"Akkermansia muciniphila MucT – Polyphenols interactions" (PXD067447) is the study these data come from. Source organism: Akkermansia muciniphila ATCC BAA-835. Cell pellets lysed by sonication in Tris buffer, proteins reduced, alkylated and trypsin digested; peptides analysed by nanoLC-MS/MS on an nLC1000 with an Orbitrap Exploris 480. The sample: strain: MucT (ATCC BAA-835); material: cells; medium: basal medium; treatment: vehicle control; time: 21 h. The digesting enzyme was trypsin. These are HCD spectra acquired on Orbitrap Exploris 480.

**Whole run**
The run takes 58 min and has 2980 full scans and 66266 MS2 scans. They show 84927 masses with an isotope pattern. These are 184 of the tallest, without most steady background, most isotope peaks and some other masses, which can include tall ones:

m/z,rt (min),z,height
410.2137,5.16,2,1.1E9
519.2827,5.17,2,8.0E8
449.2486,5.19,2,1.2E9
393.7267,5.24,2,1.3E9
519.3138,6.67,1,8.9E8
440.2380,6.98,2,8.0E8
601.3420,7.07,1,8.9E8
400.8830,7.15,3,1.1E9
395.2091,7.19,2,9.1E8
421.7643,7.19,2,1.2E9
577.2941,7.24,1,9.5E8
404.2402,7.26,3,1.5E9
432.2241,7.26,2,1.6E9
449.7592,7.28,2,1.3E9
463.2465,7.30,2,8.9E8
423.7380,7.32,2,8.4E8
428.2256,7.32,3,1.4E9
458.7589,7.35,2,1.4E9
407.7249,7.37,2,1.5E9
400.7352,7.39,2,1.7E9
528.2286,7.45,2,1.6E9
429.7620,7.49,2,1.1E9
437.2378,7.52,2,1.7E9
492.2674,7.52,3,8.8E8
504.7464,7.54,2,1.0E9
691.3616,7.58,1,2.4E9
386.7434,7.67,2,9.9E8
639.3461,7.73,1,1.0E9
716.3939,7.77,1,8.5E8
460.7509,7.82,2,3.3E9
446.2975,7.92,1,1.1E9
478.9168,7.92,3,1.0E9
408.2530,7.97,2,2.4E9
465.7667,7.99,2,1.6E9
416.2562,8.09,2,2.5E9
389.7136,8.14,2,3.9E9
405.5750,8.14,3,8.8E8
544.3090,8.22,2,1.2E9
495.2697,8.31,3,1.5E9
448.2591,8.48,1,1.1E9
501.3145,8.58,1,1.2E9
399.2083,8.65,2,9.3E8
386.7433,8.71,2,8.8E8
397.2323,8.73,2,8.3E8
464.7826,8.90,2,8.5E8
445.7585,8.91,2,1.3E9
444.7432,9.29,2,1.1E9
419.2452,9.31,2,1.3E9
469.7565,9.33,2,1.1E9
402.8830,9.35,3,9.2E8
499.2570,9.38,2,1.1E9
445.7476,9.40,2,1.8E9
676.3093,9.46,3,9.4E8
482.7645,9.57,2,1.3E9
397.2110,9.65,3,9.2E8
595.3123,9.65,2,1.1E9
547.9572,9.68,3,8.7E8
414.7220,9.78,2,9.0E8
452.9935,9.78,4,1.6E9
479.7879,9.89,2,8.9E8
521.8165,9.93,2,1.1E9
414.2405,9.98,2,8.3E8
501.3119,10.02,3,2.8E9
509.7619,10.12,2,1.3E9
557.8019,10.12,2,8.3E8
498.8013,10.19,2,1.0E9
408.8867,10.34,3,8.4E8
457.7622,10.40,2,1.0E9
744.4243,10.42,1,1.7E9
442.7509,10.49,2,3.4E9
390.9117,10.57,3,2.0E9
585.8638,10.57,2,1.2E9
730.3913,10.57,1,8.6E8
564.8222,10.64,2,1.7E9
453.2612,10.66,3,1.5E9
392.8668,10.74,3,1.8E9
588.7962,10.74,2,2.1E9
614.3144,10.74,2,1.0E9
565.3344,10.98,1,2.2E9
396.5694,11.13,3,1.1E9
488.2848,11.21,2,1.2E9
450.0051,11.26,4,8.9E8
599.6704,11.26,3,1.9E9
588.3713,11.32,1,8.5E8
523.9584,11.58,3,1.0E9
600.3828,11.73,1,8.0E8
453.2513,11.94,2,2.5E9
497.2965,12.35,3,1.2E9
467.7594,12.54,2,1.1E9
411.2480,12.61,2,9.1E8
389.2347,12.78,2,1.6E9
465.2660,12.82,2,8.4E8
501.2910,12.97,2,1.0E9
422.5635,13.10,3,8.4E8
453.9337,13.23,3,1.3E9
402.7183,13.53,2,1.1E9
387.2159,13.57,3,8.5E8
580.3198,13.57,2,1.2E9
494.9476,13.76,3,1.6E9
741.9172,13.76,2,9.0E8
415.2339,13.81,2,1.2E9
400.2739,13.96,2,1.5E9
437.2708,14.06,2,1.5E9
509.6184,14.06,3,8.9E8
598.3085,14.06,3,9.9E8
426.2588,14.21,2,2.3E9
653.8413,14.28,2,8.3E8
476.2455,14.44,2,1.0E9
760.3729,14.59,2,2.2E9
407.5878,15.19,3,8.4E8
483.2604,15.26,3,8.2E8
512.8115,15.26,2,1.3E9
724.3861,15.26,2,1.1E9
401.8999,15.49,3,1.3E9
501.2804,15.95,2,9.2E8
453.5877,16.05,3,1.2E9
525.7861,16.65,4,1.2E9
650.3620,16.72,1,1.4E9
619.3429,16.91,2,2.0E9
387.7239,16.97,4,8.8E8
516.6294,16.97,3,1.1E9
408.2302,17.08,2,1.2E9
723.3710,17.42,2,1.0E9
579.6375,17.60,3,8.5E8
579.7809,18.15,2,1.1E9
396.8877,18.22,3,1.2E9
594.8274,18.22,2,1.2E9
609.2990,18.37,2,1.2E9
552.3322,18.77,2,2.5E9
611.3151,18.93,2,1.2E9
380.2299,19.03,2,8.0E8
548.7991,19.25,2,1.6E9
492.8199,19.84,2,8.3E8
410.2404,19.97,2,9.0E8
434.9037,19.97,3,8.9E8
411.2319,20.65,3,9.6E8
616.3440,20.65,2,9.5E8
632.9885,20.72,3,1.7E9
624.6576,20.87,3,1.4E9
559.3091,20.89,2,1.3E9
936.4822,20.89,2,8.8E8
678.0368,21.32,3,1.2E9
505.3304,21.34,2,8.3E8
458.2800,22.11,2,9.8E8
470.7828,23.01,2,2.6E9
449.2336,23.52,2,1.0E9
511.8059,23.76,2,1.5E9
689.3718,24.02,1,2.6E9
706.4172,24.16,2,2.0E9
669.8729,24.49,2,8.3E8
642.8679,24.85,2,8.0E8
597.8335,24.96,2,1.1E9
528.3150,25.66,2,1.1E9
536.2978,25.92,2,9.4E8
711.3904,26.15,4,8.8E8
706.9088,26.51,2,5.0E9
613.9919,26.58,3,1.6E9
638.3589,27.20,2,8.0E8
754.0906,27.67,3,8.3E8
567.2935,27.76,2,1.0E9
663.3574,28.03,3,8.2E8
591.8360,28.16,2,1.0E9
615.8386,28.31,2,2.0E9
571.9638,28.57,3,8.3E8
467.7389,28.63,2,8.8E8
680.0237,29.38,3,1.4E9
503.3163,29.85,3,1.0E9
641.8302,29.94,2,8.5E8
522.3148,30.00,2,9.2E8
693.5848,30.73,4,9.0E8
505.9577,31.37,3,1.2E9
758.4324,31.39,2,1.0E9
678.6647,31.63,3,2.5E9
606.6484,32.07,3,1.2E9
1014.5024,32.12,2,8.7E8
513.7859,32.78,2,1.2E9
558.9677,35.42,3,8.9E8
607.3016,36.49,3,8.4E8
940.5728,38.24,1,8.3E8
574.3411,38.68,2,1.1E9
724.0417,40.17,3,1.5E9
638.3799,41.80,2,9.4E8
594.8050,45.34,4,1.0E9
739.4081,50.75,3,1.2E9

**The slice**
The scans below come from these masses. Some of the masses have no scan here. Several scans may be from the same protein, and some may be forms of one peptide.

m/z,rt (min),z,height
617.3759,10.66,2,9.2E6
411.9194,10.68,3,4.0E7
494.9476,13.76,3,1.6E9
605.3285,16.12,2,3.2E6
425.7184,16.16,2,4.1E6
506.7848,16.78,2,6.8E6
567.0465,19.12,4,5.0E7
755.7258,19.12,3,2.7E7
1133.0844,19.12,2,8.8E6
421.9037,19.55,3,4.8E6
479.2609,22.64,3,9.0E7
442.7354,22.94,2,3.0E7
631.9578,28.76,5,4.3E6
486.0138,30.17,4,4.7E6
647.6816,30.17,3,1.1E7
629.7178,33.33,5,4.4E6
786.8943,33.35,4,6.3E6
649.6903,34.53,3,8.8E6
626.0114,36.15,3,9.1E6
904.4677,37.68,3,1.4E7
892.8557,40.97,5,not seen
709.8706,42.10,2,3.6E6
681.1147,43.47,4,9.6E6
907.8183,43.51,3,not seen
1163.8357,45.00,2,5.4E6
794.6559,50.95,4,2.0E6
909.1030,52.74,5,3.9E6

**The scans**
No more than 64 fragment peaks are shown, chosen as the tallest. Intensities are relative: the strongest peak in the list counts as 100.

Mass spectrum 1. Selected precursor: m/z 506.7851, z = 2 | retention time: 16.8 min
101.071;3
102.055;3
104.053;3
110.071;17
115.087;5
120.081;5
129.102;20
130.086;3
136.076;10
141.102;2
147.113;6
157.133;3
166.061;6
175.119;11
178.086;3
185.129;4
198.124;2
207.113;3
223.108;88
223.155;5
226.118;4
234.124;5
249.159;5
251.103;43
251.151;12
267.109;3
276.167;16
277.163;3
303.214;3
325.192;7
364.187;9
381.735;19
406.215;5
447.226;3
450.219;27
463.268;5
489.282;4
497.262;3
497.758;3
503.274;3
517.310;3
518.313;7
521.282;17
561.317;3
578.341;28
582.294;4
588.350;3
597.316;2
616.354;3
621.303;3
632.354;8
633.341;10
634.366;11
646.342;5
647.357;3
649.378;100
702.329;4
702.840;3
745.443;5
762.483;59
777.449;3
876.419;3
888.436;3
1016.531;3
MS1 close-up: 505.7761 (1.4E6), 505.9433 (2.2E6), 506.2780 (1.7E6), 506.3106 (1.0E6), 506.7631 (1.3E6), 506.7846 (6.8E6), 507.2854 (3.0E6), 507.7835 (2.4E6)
Peak annotations: y1 +K at 147.113 | y2 +R at 303.214 | y4 +QF at 578.341 | y5 +A at 649.378 | y5^2 at 325.192 | y6^2 +I at 381.735 | y7^2 +Y at 463.268 | b2 +SY at 251.103 | b3 +I at 364.187 | y1-18 at 129.102 | y1-17 at 130.086 | y4-17 at 561.317 | y5-17 at 632.354 | y6-17 at 745.443 | a2 at 223.108 | internal IA-28 at 157.133 | internal IA at 185.129 | internal AQFR at 503.274 | immonium Q at 101.071 | immonium F at 120.081 | immonium Y at 136.076
Suggested sequence: SYIAQFRK [confident]

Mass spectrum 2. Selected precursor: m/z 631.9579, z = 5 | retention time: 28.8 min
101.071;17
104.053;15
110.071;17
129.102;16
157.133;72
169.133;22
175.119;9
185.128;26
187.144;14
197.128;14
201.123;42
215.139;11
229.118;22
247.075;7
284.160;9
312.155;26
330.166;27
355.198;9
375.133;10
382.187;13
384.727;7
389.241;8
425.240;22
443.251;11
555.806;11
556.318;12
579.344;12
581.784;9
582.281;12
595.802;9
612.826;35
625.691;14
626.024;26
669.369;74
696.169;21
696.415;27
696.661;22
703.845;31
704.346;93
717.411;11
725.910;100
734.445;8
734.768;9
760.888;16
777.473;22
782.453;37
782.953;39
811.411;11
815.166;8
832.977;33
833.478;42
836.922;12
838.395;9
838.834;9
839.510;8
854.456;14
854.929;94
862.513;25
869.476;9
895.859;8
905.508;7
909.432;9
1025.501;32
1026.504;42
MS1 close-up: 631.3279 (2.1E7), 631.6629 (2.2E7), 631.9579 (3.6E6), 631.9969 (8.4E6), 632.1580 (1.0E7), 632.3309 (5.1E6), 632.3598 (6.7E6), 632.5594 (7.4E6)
Peak annotations: y1 +R at 175.119 | y7 at 777.473 | y7^2 at 389.241 | y20^3 at 734.445 | y23^3 +AEI at 838.834 | y24^3 +A at 862.513 | b2 +MD at 247.075 | b3 +Q at 375.133 | immonium Q at 101.071 | immonium M at 104.053 | immonium H at 110.071
Suggested sequence: MDQPVAAEIVNLHKTFKTGLGKPVVHAVR [fairly confident]

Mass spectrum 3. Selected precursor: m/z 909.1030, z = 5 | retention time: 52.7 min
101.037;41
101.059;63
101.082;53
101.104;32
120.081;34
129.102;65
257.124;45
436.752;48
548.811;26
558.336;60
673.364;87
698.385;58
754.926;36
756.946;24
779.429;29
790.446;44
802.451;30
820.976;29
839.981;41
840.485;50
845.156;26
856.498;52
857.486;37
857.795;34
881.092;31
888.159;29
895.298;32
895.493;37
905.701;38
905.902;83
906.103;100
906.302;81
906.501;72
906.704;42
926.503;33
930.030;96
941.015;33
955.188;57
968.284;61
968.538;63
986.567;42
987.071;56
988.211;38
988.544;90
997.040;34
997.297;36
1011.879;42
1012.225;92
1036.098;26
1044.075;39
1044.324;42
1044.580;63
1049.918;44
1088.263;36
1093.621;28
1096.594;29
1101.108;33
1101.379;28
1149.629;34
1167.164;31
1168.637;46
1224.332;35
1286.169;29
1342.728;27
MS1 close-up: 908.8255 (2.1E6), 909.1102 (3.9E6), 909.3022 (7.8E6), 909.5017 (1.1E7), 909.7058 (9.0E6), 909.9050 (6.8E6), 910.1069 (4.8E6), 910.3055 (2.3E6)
Peak annotations: none made
Suggested sequence: no confident match

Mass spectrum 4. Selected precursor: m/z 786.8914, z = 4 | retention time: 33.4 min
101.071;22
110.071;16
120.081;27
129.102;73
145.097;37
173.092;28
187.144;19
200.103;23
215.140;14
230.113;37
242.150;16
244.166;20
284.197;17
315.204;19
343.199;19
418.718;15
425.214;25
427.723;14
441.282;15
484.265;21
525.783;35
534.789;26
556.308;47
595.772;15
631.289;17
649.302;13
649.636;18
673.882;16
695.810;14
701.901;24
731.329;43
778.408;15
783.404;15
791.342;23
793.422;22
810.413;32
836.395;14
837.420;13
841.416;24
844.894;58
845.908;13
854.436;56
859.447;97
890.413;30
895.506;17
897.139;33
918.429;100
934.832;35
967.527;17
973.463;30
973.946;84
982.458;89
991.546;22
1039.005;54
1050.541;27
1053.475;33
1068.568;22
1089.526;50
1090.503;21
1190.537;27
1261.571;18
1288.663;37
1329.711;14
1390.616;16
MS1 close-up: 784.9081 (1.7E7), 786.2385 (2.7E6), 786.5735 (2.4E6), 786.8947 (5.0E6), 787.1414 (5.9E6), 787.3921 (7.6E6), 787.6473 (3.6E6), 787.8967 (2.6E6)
Peak annotations: y3 +YSR at 425.214 | y6 +NHD at 791.342 | y7 +V at 890.413 | y8 +Y at 1053.475 | y9 +H at 1190.537 | y9^2 at 595.772 | y10 +A at 1261.571 | y10^2 at 631.289 | y11 +E at 1390.616 | y11^2 at 695.810 | y12^2 +A at 731.329 | y14^2 +NL at 844.894 | y15^2 +F at 918.429 | y16^2 +Q at 982.458 | y17^2 +I at 1039.005 | y18^2 +T at 1089.526 | b2 +AQ at 200.103 | b4 +KL at 441.282 | b5 +D at 556.308 | b8 +PSN at 854.436 | b8^2 at 427.723 | b9 +L at 967.527 | b9^2 at 484.265 | b10 +T at 1068.568 | b10^2 at 534.789 | y16-17^2 at 973.946 | b8-18^2 at 418.718 | b10-18^2 at 525.783 | internal LT-28 at 187.144 | internal LT at 215.140 | internal IQ at 242.150 | internal TIQ at 343.199 | immonium Q at 101.071 | immonium H at 110.071 | immonium F at 120.081
Suggested sequence: AQKLDPSNLTIQFNLAEAHYVNHDYSR [confident]

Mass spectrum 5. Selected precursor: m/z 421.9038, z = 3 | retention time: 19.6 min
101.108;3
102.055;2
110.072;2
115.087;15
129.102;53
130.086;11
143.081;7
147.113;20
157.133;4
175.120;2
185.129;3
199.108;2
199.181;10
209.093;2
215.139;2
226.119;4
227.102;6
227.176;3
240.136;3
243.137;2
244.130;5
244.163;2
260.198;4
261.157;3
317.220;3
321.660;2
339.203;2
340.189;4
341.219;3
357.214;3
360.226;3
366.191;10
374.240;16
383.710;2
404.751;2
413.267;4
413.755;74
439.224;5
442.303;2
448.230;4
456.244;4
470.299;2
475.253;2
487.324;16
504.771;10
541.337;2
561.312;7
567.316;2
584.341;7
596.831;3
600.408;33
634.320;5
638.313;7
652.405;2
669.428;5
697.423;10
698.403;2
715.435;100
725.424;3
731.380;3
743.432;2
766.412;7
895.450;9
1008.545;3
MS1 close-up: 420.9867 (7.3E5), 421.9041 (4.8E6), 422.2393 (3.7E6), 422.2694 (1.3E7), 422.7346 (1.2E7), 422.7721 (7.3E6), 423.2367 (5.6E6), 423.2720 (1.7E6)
Peak annotations: y1 +K at 147.113 | y2 +N at 261.157 | y3 +V at 360.226 | y4 +D at 475.253 | y5 +Y at 638.313 | y6 +K at 766.412 | y6^2 at 383.710 | y7 +E at 895.450 | y7^2 at 448.230 | y8 +L at 1008.545 | y8^2 at 504.771 | y9^2 +L at 561.312 | y10^2 +A at 596.831 | b2 +AA at 143.081 | y1-18 at 129.102 | y1-17 at 130.086 | y2-17 at 244.130 | y7-18^2 at 439.224 | a2 at 115.087 | immonium K at 101.108 | immonium E at 102.055
Suggested sequence: AALLEKYDVNK [confident]
Further peaks fit a co-eluting peptide: KDLLGGLK/2 at m/z 422.27, with y2 at 260.198 | y3 at 317.220 | b3 at 357.214 | y4 at 374.240 | b4 at 470.299 | y5 at 487.324 | b6 at 584.341 | y6 at 600.408 | b7 at 697.423 | y7 at 715.435

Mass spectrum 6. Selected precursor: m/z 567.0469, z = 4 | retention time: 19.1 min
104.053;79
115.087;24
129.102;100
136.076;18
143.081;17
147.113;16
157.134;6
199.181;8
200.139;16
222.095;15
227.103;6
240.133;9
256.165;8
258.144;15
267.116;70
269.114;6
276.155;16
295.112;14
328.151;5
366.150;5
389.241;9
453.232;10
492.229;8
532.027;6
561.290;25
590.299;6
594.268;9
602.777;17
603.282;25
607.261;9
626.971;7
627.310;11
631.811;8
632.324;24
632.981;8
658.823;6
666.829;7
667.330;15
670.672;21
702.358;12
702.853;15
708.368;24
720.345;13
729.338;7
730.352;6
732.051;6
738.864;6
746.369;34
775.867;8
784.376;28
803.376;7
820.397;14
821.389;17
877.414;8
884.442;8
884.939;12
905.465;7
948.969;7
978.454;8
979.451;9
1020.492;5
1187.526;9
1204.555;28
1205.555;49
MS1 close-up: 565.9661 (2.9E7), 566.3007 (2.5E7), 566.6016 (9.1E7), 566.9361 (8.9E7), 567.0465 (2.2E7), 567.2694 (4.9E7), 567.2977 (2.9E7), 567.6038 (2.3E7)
Relative to scan 5, this peptide measures about 1001.47 Da heavier. Shared peaks include that scan's b2 and y1. Moved by the same mass, divided by the ion's charge: scan 5's y6^2 to 884.442 (y15^2 here), y7^2 to 948.969 (y16^2 here).
Peak annotations: y1 +K at 147.113 | y2 +E at 276.155 | y4 +SE at 492.229 | y5 +D at 607.261 | y6 +L at 720.345 | y8 +GK at 905.465 | y8^2 at 453.232 | y9 +D at 1020.492 | y11^2 +NK at 631.811 | y13^2 +DV at 738.864 | y14^2 +Y at 820.397 | y15^2 +K at 884.442 | y16^2 +E at 948.969 | y16^3 at 632.981 | y17^3 +L at 670.672 | y18^3 +L at 708.368 | y19^3 +A at 732.051 | b2 +AA at 143.081 | b3 +L at 256.165 | y1-18 at 129.102 | y2-18 at 258.144 | y13-17^2 at 730.352 | a2 at 115.087 | immonium Y at 136.076 | y15^2 13C at 884.939
Suggested sequence: AALLEKYDVNKDGKLDSEEK [confident]
Further peaks fit a co-eluting peptide: MYAKPETMNAGDLEK/3 at m/z 566.60, with b2 at 295.112 | b3 at 366.150 | y3 at 389.241 | y5 at 561.290 | y6 at 632.324 | y7 at 746.369 | b7 at 821.389 | y8 at 877.414 | y9 at 978.454 | y11 at 1204.555

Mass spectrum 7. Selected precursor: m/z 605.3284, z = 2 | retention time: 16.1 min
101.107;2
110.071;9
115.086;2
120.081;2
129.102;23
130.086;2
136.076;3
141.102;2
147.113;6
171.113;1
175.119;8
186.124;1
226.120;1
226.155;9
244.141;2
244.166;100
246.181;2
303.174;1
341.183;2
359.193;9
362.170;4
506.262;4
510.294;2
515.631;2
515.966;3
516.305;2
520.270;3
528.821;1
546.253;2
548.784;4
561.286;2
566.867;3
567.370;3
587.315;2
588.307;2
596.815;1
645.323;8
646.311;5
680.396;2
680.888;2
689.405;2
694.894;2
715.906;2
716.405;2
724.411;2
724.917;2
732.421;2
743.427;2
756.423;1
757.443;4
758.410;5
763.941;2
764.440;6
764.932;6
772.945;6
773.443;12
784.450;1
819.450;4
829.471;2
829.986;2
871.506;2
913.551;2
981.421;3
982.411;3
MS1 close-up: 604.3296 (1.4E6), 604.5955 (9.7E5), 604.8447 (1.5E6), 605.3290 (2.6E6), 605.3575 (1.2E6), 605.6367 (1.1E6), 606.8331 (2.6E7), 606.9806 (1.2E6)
Peak annotations: y1 +R at 175.119 | y2 +Q at 303.174 | y6 at 732.421 | y7 +S at 819.450 | y9^2 +GY at 520.270 | y10^2 +G at 548.784 | b2 +LG at 171.113 | b6-18 at 588.307 | b7-17 at 646.311 | precursor-17^2 at 596.815 | immonium K at 101.107 | immonium Y at 136.076
Suggested sequence: LGGYSKGMLQR [leaning]

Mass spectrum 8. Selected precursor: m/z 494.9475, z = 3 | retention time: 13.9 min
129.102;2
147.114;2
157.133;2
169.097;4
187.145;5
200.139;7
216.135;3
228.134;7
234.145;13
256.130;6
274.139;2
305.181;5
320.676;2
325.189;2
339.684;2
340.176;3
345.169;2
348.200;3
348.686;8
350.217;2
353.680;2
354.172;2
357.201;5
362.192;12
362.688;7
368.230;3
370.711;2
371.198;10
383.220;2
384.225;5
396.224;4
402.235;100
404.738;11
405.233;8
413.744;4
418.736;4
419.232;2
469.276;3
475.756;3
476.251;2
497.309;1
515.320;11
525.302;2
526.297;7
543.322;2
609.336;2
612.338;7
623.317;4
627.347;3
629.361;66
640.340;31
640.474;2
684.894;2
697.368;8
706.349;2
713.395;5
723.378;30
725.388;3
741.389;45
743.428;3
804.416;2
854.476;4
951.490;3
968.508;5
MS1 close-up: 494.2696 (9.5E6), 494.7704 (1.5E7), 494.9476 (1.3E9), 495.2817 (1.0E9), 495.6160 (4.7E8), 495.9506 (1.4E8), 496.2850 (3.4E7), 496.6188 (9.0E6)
Peak annotations: none made
Suggested sequence: not identified

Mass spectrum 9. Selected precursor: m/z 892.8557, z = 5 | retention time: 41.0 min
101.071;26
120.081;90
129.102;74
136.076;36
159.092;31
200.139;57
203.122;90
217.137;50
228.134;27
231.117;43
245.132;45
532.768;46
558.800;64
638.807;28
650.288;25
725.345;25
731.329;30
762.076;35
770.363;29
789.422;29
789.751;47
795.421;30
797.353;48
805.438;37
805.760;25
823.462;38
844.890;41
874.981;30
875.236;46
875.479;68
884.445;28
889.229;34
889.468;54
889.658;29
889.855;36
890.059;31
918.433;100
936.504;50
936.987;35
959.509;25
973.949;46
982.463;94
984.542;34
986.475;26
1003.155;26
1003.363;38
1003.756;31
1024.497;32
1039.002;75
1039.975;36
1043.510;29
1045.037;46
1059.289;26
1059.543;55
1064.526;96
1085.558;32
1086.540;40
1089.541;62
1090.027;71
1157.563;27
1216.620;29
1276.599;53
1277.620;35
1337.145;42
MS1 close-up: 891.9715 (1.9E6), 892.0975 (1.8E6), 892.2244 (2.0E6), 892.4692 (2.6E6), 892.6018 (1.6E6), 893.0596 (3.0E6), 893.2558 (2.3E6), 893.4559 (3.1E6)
Against scan 4, the neutral mass is about 1315.71 Da heavier. Recurring here: that scan's y12^2, y14^2, y15^2, y16^2, y17^2 and y18^2. Moved by the same mass, divided by the ion's charge: that scan's b8^2 to 1085.558 (b19^2 here).
Peak annotations: y12^2 at 731.329 | y14^2 +NL at 844.890 | y15^2 +F at 918.433 | y16^2 +Q at 982.463 | y17^2 +I at 1039.002 | y18^2 +T at 1089.541 | b2 +NI at 228.134 | b9 at 1059.543 | b16^2 at 936.504 | b19^2 +PSN at 1085.558 | b21^3 +LT at 795.421 | y16-17^2 at 973.949 | a2 at 200.139 | immonium Q at 101.071 | immonium F at 120.081 | immonium Y at 136.076
Suggested sequence: NIEKALENFEKAQKLDPSNLTIQFNLAEAHYVNHDYSR [fairly confident]

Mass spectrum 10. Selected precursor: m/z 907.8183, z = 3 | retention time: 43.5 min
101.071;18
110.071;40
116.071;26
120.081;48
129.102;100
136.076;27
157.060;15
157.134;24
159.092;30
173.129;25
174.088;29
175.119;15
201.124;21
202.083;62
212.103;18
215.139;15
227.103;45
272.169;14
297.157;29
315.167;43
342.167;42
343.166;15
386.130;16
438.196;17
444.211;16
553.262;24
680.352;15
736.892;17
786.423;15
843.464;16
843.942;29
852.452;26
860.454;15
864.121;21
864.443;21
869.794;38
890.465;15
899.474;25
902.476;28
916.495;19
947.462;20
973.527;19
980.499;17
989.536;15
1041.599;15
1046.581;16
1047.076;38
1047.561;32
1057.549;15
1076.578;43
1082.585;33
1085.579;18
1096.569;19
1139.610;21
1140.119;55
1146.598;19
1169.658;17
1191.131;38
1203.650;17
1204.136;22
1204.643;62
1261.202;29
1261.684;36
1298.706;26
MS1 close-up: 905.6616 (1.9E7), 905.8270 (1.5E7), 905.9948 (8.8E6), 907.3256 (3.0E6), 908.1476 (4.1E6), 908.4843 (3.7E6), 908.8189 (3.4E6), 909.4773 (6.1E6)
Peak annotations: y1 +P at 116.071 | y3 +PE at 342.167 | y5 +PN at 553.262 | y8 +EKH at 947.462 | y14^2 at 852.452 | y15^2 +K at 916.495 | y19^2 at 1139.610 | y20^2 +E at 1204.136 | b2 +NS at 202.083 | b3 +L at 315.167 | b4 +E at 444.211 | b8 at 890.465 | y2-18 at 227.103 | y4-18 at 438.196 | y9-18 at 1057.549 | b3-18 at 297.157 | b18-17^2 at 1076.578 | a2 at 174.088 | immonium H at 110.071 | immonium F at 120.081 | immonium W at 159.092 | y19^2 13C at 1140.119
Suggested sequence: NSLESVFLKSLLEWKEKHPNPEP [fairly confident]

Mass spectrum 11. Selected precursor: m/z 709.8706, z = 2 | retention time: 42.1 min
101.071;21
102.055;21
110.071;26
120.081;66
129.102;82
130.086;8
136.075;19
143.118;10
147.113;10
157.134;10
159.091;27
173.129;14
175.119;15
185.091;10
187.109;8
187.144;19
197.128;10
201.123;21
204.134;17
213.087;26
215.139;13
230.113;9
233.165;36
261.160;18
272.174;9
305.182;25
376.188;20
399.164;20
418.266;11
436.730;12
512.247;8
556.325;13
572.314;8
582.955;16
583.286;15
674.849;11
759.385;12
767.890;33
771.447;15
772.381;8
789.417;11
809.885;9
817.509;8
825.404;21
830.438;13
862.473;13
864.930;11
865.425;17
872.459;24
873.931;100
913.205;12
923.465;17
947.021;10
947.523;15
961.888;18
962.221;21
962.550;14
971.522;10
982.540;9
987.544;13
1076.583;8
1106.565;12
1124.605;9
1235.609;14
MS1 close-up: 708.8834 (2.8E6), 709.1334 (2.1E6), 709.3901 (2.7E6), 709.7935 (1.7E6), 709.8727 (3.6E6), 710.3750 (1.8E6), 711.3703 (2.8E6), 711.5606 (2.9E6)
Peak annotations: none made
Suggested sequence: not identified

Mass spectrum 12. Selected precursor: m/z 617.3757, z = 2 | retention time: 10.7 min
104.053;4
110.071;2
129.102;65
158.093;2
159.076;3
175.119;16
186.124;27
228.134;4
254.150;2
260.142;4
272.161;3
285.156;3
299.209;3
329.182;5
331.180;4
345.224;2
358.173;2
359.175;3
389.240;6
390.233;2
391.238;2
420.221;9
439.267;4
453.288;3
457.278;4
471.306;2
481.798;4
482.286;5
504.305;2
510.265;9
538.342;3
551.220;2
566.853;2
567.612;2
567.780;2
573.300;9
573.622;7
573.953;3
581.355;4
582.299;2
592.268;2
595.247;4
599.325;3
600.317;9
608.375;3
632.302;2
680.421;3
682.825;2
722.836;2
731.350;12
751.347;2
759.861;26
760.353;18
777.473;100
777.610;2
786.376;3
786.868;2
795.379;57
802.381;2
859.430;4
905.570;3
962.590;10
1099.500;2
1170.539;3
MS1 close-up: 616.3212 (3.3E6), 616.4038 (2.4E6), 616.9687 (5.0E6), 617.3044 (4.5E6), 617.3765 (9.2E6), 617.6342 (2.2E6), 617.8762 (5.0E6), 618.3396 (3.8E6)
Relative to scan 2, this peptide measures about 1922.02 Da lighter. Shared peaks include that scan's y1, y7 and y7^2.
Peak annotations: y1 +R at 175.119 | y3 +AV at 345.224 | y4 +H at 482.286 | y5 +V at 581.355 | y6 +V at 680.421 | y7 +P at 777.473 | y7^2 at 389.240 | y8 +K at 905.570 | y8^2 at 453.288 | y9 +G at 962.590 | y9^2 at 481.798 | y10^2 +L at 538.342 | y11^2 +G at 566.853 | b2 +TG at 159.076 | b3 +L at 272.161 | b4 +G at 329.182 | b5 +K at 457.278 | y1-17 at 158.093 | b3-18 at 254.150 | b5-18 at 439.267 | precursor-18^2 at 608.375 | internal GLG at 228.134 | internal LGK at 299.209 | immonium H at 110.071
Suggested sequence: TGLGKPVVHAVR [confident]

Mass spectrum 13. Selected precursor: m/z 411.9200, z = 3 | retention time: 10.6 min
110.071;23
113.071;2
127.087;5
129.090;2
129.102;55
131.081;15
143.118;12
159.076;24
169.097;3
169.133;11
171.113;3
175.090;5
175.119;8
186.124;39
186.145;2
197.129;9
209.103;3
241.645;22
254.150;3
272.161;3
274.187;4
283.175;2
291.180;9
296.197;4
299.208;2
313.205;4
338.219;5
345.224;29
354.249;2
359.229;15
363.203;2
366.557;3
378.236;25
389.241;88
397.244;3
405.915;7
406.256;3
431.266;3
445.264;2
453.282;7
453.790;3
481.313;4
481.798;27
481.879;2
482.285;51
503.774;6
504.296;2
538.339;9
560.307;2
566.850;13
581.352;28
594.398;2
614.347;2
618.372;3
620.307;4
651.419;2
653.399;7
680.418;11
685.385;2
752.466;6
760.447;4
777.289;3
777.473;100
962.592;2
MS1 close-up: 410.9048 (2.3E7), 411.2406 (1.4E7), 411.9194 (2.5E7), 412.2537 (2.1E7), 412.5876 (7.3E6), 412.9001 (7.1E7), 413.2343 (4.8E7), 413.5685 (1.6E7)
Same neutral mass as scan 12, in a different charge state and at about the same time. The peaks in common include that scan's y6, y7, y7^2, y8^2, y9, y9^2, y10^2 and y11^2.
Peak annotations: y1 +R at 175.119 | y2 +V at 274.187 | y3 +A at 345.224 | y4 +H at 482.285 | y4^2 at 241.645 | y5 +V at 581.352 | y5^2 at 291.180 | y6 +V at 680.418 | y7 +P at 777.473 | y7^2 at 389.241 | y8^2 +K at 453.282 | y9 +G at 962.592 | y9^2 at 481.798 | y10^2 +L at 538.339 | y10^3 at 359.229 | y11^2 +G at 566.850 | y11^3 at 378.236 | b2 +TG at 159.076 | b3 +L at 272.161 | b7 at 653.399 | b8 +V at 752.466 | b9^2 +H at 445.264 | y7-17 at 760.447 | b3-18 at 254.150 | a2 at 131.081 | precursor-18^3 at 405.915 | internal GL-28 at 143.118 | internal PV-28 at 169.133 | internal GL at 171.113 | internal GK at 186.124 | internal PV at 197.129 | internal HA at 209.103 | internal GKP at 283.175 | internal PVV at 296.197 | internal LGK at 299.208 | internal PVVHA at 504.296 | immonium H at 110.071
Suggested sequence: TGLGKPVVHAVR [confident]

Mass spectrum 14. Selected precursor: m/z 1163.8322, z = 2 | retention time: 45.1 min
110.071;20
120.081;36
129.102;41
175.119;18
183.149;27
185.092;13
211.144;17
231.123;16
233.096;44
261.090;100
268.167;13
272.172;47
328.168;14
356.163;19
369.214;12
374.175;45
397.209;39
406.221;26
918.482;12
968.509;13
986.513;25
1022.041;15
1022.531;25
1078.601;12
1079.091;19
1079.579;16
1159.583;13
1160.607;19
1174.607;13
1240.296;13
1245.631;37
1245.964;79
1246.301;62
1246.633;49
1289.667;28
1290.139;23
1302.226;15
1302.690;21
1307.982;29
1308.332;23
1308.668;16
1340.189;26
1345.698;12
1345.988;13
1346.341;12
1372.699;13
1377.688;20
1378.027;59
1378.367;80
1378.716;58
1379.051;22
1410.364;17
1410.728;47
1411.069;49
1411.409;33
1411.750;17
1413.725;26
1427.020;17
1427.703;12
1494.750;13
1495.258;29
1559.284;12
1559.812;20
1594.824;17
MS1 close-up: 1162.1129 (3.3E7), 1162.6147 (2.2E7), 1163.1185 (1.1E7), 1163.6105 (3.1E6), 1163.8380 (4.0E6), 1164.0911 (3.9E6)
Peak annotations: none made
Suggested sequence: unknown

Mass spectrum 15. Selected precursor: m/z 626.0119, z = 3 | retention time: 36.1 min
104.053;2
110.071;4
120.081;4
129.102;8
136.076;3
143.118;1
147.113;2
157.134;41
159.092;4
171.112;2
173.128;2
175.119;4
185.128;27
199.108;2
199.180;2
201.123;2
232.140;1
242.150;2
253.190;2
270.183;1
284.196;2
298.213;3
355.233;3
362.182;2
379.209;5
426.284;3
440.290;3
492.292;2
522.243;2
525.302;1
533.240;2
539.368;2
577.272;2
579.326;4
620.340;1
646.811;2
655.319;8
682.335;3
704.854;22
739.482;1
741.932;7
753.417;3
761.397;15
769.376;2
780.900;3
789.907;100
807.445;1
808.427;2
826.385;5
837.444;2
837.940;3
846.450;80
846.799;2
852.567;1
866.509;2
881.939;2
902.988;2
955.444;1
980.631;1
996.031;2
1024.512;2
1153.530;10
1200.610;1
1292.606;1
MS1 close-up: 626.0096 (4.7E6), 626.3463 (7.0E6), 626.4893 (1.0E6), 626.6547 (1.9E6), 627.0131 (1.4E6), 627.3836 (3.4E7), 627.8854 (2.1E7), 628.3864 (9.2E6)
Peak annotations: y1 +R at 175.119 | y2 +G at 232.140 | y3 +F at 379.209 | y4 +I at 492.292 | y5 +S at 579.326 | y6 +C at 682.335 | y8 +GS at 826.385 | y11 +PTE at 1153.530 | y11^2 at 577.272 | y12^2 +R at 655.319 | y13^2 +V at 704.854 | y14^2 +L at 761.397 | y15^2 +G at 789.907 | y16^2 +L at 846.450 | y17^2 +L at 902.988 | b2 +AL at 185.128 | b3 +L at 298.213 | b4 +G at 355.233 | y3-17 at 362.182 | y12-17 at 1292.606 | y12-17^2 at 646.811 | y15-18^2 at 780.900 | y16-18^2 at 837.444 | y16-17^2 at 837.940 | a2 at 157.134 | internal LG-28 at 143.118 | internal LG at 171.112 | internal SI-28 at 173.128 | internal PT at 199.108 | internal SI at 201.123 | internal GLV at 270.183 | internal LLG at 284.196 | internal GLVR at 426.284 | immonium F at 120.081
Suggested sequence: ALLGLVRPTEGSCSIFGR [confident]

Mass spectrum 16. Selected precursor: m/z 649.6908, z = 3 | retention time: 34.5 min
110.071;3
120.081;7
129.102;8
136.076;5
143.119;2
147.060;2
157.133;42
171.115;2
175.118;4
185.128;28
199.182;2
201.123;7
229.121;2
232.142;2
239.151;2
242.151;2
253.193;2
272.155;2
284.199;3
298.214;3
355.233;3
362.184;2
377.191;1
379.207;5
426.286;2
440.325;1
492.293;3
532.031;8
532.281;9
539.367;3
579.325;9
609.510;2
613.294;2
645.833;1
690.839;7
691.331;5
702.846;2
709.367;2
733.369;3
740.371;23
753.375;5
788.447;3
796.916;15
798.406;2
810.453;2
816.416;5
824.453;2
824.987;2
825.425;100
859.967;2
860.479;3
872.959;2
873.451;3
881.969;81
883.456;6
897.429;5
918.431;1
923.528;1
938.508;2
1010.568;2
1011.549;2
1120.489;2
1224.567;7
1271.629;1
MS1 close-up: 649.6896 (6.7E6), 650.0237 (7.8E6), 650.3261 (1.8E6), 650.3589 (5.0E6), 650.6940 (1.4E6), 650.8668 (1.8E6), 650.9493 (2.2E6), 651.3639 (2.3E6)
Compared with scan 15, the neutral mass is about 71.04 Da heavier. Shared peaks include that scan's b2, b3, b4, y1, y2, y3, y4 and y5. Shifted by that mass, divided by the ion's charge: scan 15's y6 to 753.375, y8 to 897.429, y11 to 1224.567, y12^2 to 690.839, y13^2 to 740.371.
Peak annotations: y1 +R at 175.118 | y2 +G at 232.142 | y3 +F at 379.207 | y4 +I at 492.293 | y5 +S at 579.325 | y6 +C(+71.04) at 753.375 | y6^2 at 377.191 | y8 +GS at 897.429 | y11 +PTE at 1224.567 | y12^2 +R at 690.839 | y13^2 +V at 740.371 | y14^2 +L at 796.916 | y15^2 +G at 825.425 | y16^2 +L at 881.969 | y17^2 +L at 938.508 | b2 +AL at 185.128 | b3 +L at 298.214 | b4 +G at 355.233 | y3-17 at 362.184 | y15-18^2 at 816.416 | y16-18^2 at 872.959 | y16-17^2 at 873.451 | a2 at 157.133 | internal LG-28 at 143.119 | internal LG at 171.115 | internal SI at 201.123 | internal LLG at 284.199 | immonium F at 120.081
Suggested sequence: ALLGLVRPTEGSC(+71.04)SIFGR [fairly confident]

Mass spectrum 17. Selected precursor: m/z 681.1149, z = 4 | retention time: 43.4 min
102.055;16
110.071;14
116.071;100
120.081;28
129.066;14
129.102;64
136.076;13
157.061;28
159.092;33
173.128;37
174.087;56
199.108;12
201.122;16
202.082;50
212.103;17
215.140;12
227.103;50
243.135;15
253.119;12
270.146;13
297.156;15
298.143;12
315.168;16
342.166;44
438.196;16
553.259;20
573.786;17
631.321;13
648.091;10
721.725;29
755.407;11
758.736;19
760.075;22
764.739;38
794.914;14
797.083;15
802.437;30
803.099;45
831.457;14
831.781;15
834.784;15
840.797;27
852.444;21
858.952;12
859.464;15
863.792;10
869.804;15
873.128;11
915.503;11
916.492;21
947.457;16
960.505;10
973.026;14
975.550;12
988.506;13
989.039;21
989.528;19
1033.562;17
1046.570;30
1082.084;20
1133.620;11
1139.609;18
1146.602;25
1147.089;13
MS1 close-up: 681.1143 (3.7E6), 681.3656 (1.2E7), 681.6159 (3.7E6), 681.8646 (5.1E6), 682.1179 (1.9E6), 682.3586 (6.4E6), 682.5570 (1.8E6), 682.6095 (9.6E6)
The same neutral mass as scan 10, at another charge and at about the same time. Recurring here: that scan's b3, y1, y3, y5, y8, y14^2, y15^2 and y19^2.
Peak annotations: y1 +P at 116.071 | y3 +PE at 342.166 | y5 +PN at 553.259 | y8 +EKH at 947.457 | y10^2 +WK at 631.321 | y14^2 at 852.444 | y15^2 +K at 916.492 | y16^2 +L at 973.026 | y17^2 +F at 1046.570 | y19^2 +SV at 1139.609 | y19^3 at 760.075 | y20^3 +E at 803.099 | y21^3 +L at 840.797 | y22^3 +S at 869.804 | b2 +NS at 202.082 | b3 +L at 315.168 | b19^2 at 1133.620 | y2-18 at 227.103 | y4-18 at 438.196 | b3-18 at 297.156 | b3-17 at 298.143 | a2 at 174.087 | internal SL-28 at 173.128 | internal SL at 201.122 | internal PN at 212.103 | internal LE-28 at 215.140 | internal LE at 243.135 | immonium E at 102.055 | immonium H at 110.071 | immonium F at 120.081 | immonium W at 159.092
Suggested sequence: NSLESVFLKSLLEWKEKHPNPEP [confident]

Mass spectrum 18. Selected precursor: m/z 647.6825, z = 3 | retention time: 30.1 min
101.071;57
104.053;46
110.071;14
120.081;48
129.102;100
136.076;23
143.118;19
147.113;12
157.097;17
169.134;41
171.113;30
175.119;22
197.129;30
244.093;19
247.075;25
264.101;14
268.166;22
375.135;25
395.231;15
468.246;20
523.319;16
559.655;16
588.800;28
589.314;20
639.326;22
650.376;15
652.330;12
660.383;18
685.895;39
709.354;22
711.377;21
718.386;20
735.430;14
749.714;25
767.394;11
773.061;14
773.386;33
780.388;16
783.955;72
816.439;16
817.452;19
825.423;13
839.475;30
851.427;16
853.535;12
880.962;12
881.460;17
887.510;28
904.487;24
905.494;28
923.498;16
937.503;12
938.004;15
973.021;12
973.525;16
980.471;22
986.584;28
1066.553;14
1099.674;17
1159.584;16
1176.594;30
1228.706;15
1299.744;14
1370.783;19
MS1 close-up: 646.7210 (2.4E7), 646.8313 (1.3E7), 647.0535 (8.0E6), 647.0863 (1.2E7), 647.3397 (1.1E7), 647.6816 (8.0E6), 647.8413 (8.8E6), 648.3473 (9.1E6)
Peak annotations: y1 +K at 147.113 | y3 +TF at 395.231 | y4 +K at 523.319 | y5 +H at 660.383 | y7 +NL at 887.510 | y8 +V at 986.584 | y9 +I at 1099.674 | y10 +E at 1228.706 | y11 +A at 1299.744 | y11^2 at 650.376 | y12 +A at 1370.783 | y12^2 at 685.895 | y13^2 +V at 735.430 | y14^2 +P at 783.955 | y16^2 +DQ at 905.494 | b2 +MD at 247.075 | b3 +Q at 375.135 | y1-18 at 129.102 | y15-17^2 at 839.475 | internal PVA at 268.166 | internal PVAAE at 468.246 | immonium Q at 101.071 | immonium M at 104.053 | immonium H at 110.071 | immonium F at 120.081
Suggested sequence: MDQPVAAEIVNLHKTFK [confident]
Further peaks fit a co-eluting peptide: GVGKPLENAGFAGITPVEAAGPGHWR/4 at m/z 647.84, with b2 at 157.097 | y1 at 175.119 | y5 at 652.330 | y6 at 709.354 | y7 at 780.388 | y8 at 851.427 | b10 at 923.498 | y9 at 980.471 | y11 at 1176.594

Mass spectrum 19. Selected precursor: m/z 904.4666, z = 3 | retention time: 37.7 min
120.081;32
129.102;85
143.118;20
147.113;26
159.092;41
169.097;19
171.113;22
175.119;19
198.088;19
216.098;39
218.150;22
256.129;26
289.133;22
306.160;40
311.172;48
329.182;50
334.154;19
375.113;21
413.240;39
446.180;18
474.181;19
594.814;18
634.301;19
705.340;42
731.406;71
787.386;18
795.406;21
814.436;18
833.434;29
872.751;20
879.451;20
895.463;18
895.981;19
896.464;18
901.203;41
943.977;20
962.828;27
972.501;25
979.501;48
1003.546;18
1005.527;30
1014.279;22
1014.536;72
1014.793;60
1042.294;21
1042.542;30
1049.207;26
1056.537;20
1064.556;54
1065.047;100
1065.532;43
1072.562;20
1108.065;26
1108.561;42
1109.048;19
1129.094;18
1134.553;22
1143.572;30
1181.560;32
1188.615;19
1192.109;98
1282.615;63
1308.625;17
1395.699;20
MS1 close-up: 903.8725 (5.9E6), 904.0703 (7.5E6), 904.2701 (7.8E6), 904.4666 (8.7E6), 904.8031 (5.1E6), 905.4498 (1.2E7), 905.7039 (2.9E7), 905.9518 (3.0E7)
Peak annotations: y1 +K at 147.113 | y6 at 731.406 | y9 +NNL at 1072.562 | y13^2 at 795.406 | y16^2 +PAW at 972.501 | y18^2 +PS at 1064.556 | y19^2 +S at 1108.065 | y20^2 +A at 1143.572 | y21^2 +P at 1192.109 | b2 +QS at 216.098 | b3 +L at 329.182 | y1-18 at 129.102 | y14-18^2 at 879.451 | b2-18 at 198.088 | b3-18 at 311.172 | internal PAS at 256.129 | immonium F at 120.081 | immonium W at 159.092 | y19^2 13C at 1108.561
Suggested sequence: QSLPASPSPAWIQEFNNLPETTRK [fairly confident]

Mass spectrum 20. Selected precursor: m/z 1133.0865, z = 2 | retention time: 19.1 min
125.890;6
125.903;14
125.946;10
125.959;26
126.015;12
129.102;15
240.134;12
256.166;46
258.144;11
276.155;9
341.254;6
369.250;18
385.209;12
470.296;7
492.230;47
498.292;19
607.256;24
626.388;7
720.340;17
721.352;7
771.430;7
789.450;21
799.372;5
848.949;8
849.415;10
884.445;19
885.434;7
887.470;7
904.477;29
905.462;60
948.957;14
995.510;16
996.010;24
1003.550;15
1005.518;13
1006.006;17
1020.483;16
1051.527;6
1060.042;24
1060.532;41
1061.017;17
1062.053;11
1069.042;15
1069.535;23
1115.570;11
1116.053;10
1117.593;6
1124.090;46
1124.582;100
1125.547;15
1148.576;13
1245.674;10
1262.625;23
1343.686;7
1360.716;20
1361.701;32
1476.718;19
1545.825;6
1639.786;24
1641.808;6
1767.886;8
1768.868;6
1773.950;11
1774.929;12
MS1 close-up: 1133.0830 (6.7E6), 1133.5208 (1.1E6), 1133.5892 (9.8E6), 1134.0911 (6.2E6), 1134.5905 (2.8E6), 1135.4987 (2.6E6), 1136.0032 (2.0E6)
Same neutral mass as scan 6, in a different charge state and at about the same time. Shared peaks include scan 6's y2, y4, y5, y6, y8, y9, y15^2 and y16^2.
Peak annotations: y2 +EK at 276.155 | y4 +SE at 492.230 | y5 +D at 607.256 | y6 +L at 720.340 | y8 +GK at 905.462 | y9 +D at 1020.483 | y10 +K at 1148.576 | y11 +N at 1262.625 | y12 +V at 1361.701 | y13 +D at 1476.718 | y14 +Y at 1639.786 | y15 +K at 1767.886 | y15^2 at 884.445 | y16^2 +E at 948.957 | y17^2 +L at 1005.518 | y18^2 +L at 1062.053 | b3 +AAL at 256.166 | b4 +L at 369.250 | b5 +E at 498.292 | b6 +K at 626.388 | b7 +Y at 789.450 | b8 +D at 904.477 | b9 +V at 1003.550 | b10 +N at 1117.593 | b11 +K at 1245.674 | b12 +D at 1360.716 | b14 +GK at 1545.825 | b16 +LD at 1773.950 | b16^2 at 887.470 | b18^2 +SE at 995.510 | b19^2 +E at 1060.042 | y1-18 at 129.102 | y2-18 at 258.144 | b7-18 at 771.430 | b12-17 at 1343.686 | b19-17^2 at 1051.527 | a4 at 341.254 | a5 at 470.296 | precursor-18^2 at 1124.090 | precursor-17^2 at 1124.582 | b18^2 13C at 996.010
Suggested sequence: AALLEKYDVNKDGKLDSEEK [confident]

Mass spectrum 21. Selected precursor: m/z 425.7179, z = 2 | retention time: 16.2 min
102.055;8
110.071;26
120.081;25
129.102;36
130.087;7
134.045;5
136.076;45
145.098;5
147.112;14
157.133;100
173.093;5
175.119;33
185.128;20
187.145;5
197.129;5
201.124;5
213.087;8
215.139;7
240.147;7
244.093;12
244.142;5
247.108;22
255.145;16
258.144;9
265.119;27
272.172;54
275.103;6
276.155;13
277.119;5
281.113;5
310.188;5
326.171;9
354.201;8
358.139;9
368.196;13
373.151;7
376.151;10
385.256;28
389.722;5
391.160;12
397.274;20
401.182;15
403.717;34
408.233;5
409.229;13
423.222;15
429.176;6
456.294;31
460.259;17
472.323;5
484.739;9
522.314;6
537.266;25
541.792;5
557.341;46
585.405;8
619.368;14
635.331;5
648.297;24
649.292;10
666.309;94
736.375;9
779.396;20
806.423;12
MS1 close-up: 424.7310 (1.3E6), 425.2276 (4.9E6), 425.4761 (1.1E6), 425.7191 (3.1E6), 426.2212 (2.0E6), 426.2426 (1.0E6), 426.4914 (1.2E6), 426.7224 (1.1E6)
Peak annotations: y1 +K at 147.112 | y2 +E at 276.155 | y3 +F at 423.222 | y4 +N at 537.266 | y5 +E at 666.309 | y6 +L at 779.396 | b2 +AL at 185.128 | y1-18 at 129.102 | y1-17 at 130.087 | y2-18 at 258.144 | y5-18 at 648.297 | a2 at 157.133 | internal ENF-18 at 373.151 | internal ENF at 391.160 | immonium E at 102.055 | immonium F at 120.081
Suggested sequence: ALENFEK [confident]
Further peaks fit a co-eluting peptide: HVRENVALYPIHPR/4 at m/z 425.99, with y1 at 175.119 | y2 at 272.172 | y3 at 409.229 | y4 at 522.314 | y5 at 619.368 | b7 at 806.423

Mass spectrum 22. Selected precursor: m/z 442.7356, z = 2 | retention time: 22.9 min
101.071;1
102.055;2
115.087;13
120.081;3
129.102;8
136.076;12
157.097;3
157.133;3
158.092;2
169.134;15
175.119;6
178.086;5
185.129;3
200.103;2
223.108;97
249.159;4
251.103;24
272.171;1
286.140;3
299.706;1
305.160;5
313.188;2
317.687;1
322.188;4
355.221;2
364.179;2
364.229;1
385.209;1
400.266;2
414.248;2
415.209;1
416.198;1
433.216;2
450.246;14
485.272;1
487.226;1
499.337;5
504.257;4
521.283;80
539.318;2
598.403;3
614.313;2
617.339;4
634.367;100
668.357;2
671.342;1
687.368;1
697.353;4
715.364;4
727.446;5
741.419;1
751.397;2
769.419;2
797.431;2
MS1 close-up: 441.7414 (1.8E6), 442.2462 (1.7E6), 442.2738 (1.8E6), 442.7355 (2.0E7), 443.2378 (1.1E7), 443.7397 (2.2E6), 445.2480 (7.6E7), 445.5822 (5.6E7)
Compared with scan 1, the neutral mass is about 128.10 Da lighter. The peaks in common include scan 1's b2. Moved by the same mass, divided by the ion's charge: that scan's y2 to 175.119 (y1 here), y4 to 450.246 (y3 here), y5 to 521.283 (y4 here), y6^2 to 317.687 (y5^2 here).
Peak annotations: y1 +R at 175.119 | y2 +F at 322.188 | y3 +Q at 450.246 | y4 +A at 521.283 | y5 +I at 634.367 | y5^2 at 317.687 | y6 +Y at 797.431 | b2 +SY at 251.103 | y1-17 at 158.092 | y2-17 at 305.160 | y3-17 at 433.216 | y4-17 at 504.257 | y5-17 at 617.339 | a2 at 223.108 | internal IA-28 at 157.133 | internal IA at 185.129 | internal AQ at 200.103 | internal IAQ at 313.188 | immonium Q at 101.071 | immonium F at 120.081 | immonium Y at 136.076
Suggested sequence: SYIAQFR [confident]

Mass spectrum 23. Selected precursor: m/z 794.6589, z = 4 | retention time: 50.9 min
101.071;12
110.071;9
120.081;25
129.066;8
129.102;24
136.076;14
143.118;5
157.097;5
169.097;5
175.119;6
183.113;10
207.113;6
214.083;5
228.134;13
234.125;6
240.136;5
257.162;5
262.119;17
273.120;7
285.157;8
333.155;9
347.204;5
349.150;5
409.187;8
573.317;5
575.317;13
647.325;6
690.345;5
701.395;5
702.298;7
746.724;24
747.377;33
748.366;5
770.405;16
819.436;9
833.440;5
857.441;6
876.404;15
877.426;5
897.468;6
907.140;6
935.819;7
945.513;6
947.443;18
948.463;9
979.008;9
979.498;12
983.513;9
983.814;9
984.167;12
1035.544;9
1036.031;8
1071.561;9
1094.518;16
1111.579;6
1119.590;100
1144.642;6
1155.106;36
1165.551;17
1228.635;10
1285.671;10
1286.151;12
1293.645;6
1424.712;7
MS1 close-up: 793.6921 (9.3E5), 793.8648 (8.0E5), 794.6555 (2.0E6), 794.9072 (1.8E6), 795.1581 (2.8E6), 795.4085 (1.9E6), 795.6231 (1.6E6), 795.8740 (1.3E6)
Peak annotations: y1 +R at 175.119 | y3 +TA at 347.204 | y5 +VE at 575.317 | y6 +D at 690.345 | y7 +G at 747.377 | y8 +E at 876.404 | y9 +A at 947.443 | y10 +F at 1094.518 | y11 +A at 1165.551 | y12 +K at 1293.645 | y12^2 at 647.325 | y13 +M at 1424.712 | y15^2 +KL at 833.440 | y16^2 +Q at 897.468 | y17^2 +Y at 979.008 | y18^2 +L at 1035.544 | y20^2 +PA at 1119.590 | y20^3 at 746.724 | y21^2 +A at 1155.106 | y21^3 at 770.405 | y22^2 +F at 1228.635 | y22^3 at 819.436 | y23^2 +N at 1285.671 | y23^3 at 857.441 | b2 +GA at 129.066 | b3 +V at 228.134 | b4 +G at 285.157 | a2 at 101.071 | a4 at 257.162 | internal VG-28 at 129.102 | internal VG at 157.097 | internal AP at 169.097 | internal FN-28 at 234.125 | internal APA at 240.136 | internal FN at 262.119 | internal NFA at 333.155 | internal SFN at 349.150 | internal FNF at 409.187 | immonium F at 120.081 | immonium Y at 136.076
Suggested sequence: GAVGSSFNFAPALYQKLMKAFAEGDVETAR [fairly confident]

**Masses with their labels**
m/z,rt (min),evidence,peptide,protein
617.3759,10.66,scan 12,TGLGKPVVHAVR,ABC transporter related (B2UMM2)
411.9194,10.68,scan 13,TGLGKPVVHAVR,ABC transporter related (B2UMM2)
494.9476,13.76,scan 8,unknown,-
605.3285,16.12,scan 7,LGGYSKGMLQR (uncertain),"ABC transporter related (B2UMM2), if the peptide is right"
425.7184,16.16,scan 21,ALENFEK,TPR repeat-containing protein (B2UMV2)
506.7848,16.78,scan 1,SYIAQFRK,TPR repeat-containing protein (B2UMV2)
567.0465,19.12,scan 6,AALLEKYDVNKDGKLDSEEK,Uncharacterized protein (A0A2N8IDS2)
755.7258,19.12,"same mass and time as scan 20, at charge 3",AALLEKYDVNKDGKLDSEEK,Uncharacterized protein (A0A2N8IDS2)
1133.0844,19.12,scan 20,AALLEKYDVNKDGKLDSEEK,Uncharacterized protein (A0A2N8IDS2)
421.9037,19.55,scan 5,AALLEKYDVNK,Uncharacterized protein (A0A2N8IDS2)
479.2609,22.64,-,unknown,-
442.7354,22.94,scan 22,SYIAQFR,TPR repeat-containing protein (B2UMV2)
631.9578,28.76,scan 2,MDQPVAAEIVNLHKTFKTGLGKPVVHAVR,ABC transporter related (B2UMM2)
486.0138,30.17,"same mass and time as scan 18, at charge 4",MDQPVAAEIVNLHKTFK,ABC transporter related (B2UMM2)
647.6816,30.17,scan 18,MDQPVAAEIVNLHKTFK,ABC transporter related (B2UMM2)
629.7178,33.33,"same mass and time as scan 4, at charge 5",AQKLDPSNLTIQFNLAEAHYVNHDYSR,TPR repeat-containing protein (B2UMV2)
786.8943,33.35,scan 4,AQKLDPSNLTIQFNLAEAHYVNHDYSR,TPR repeat-containing protein (B2UMV2)
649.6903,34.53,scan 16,ALLGLVRPTEGSC(+71.04)SIFGR,ABC transporter related (B2UMM2)
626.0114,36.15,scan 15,ALLGLVRPTEGSCSIFGR,ABC transporter related (B2UMM2)
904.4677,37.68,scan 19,QSLPASPSPAWIQEFNNLPETTRK,TPR repeat-containing protein (B2UMV2)
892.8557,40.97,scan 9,NIEKALENFEKAQKLDPSNLTIQFNLAEAHYVNHDYSR,TPR repeat-containing protein (B2UMV2)
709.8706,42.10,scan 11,unknown,-
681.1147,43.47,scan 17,NSLESVFLKSLLEWKEKHPNPEP,ABC transporter related (B2UMM2)
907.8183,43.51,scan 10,NSLESVFLKSLLEWKEKHPNPEP,ABC transporter related (B2UMM2)
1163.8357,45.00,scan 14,unknown,-
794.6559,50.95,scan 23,GAVGSSFNFAPALYQKLMKAFAEGDVETAR,Dihydrodipicolinate synthetase (B2UNP3)
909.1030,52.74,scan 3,unknown,-

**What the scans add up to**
- Scans 1, 4, 9, 19, 21 and 22: 6 peptides of TPR repeat-containing protein (Amuc_0316, B2UMV2). These scans cover residues 22-53 and 96-133 of its 257 residues.
- Scans 2, 10, 12, 13, 15, 16, 17 and 18: 5 peptides of ABC transporter related (Amuc_1760, B2UMM2). These scans cover residues 1-29, 57-74 and 270-292 of its 292 residues. Scan 7 may belong here too.
- Scans 5, 6 and 20: 2 peptides of Uncharacterized protein (CXT95_05930, A0A2N8IDS2). These scans cover residues 33-52 of its 77 residues.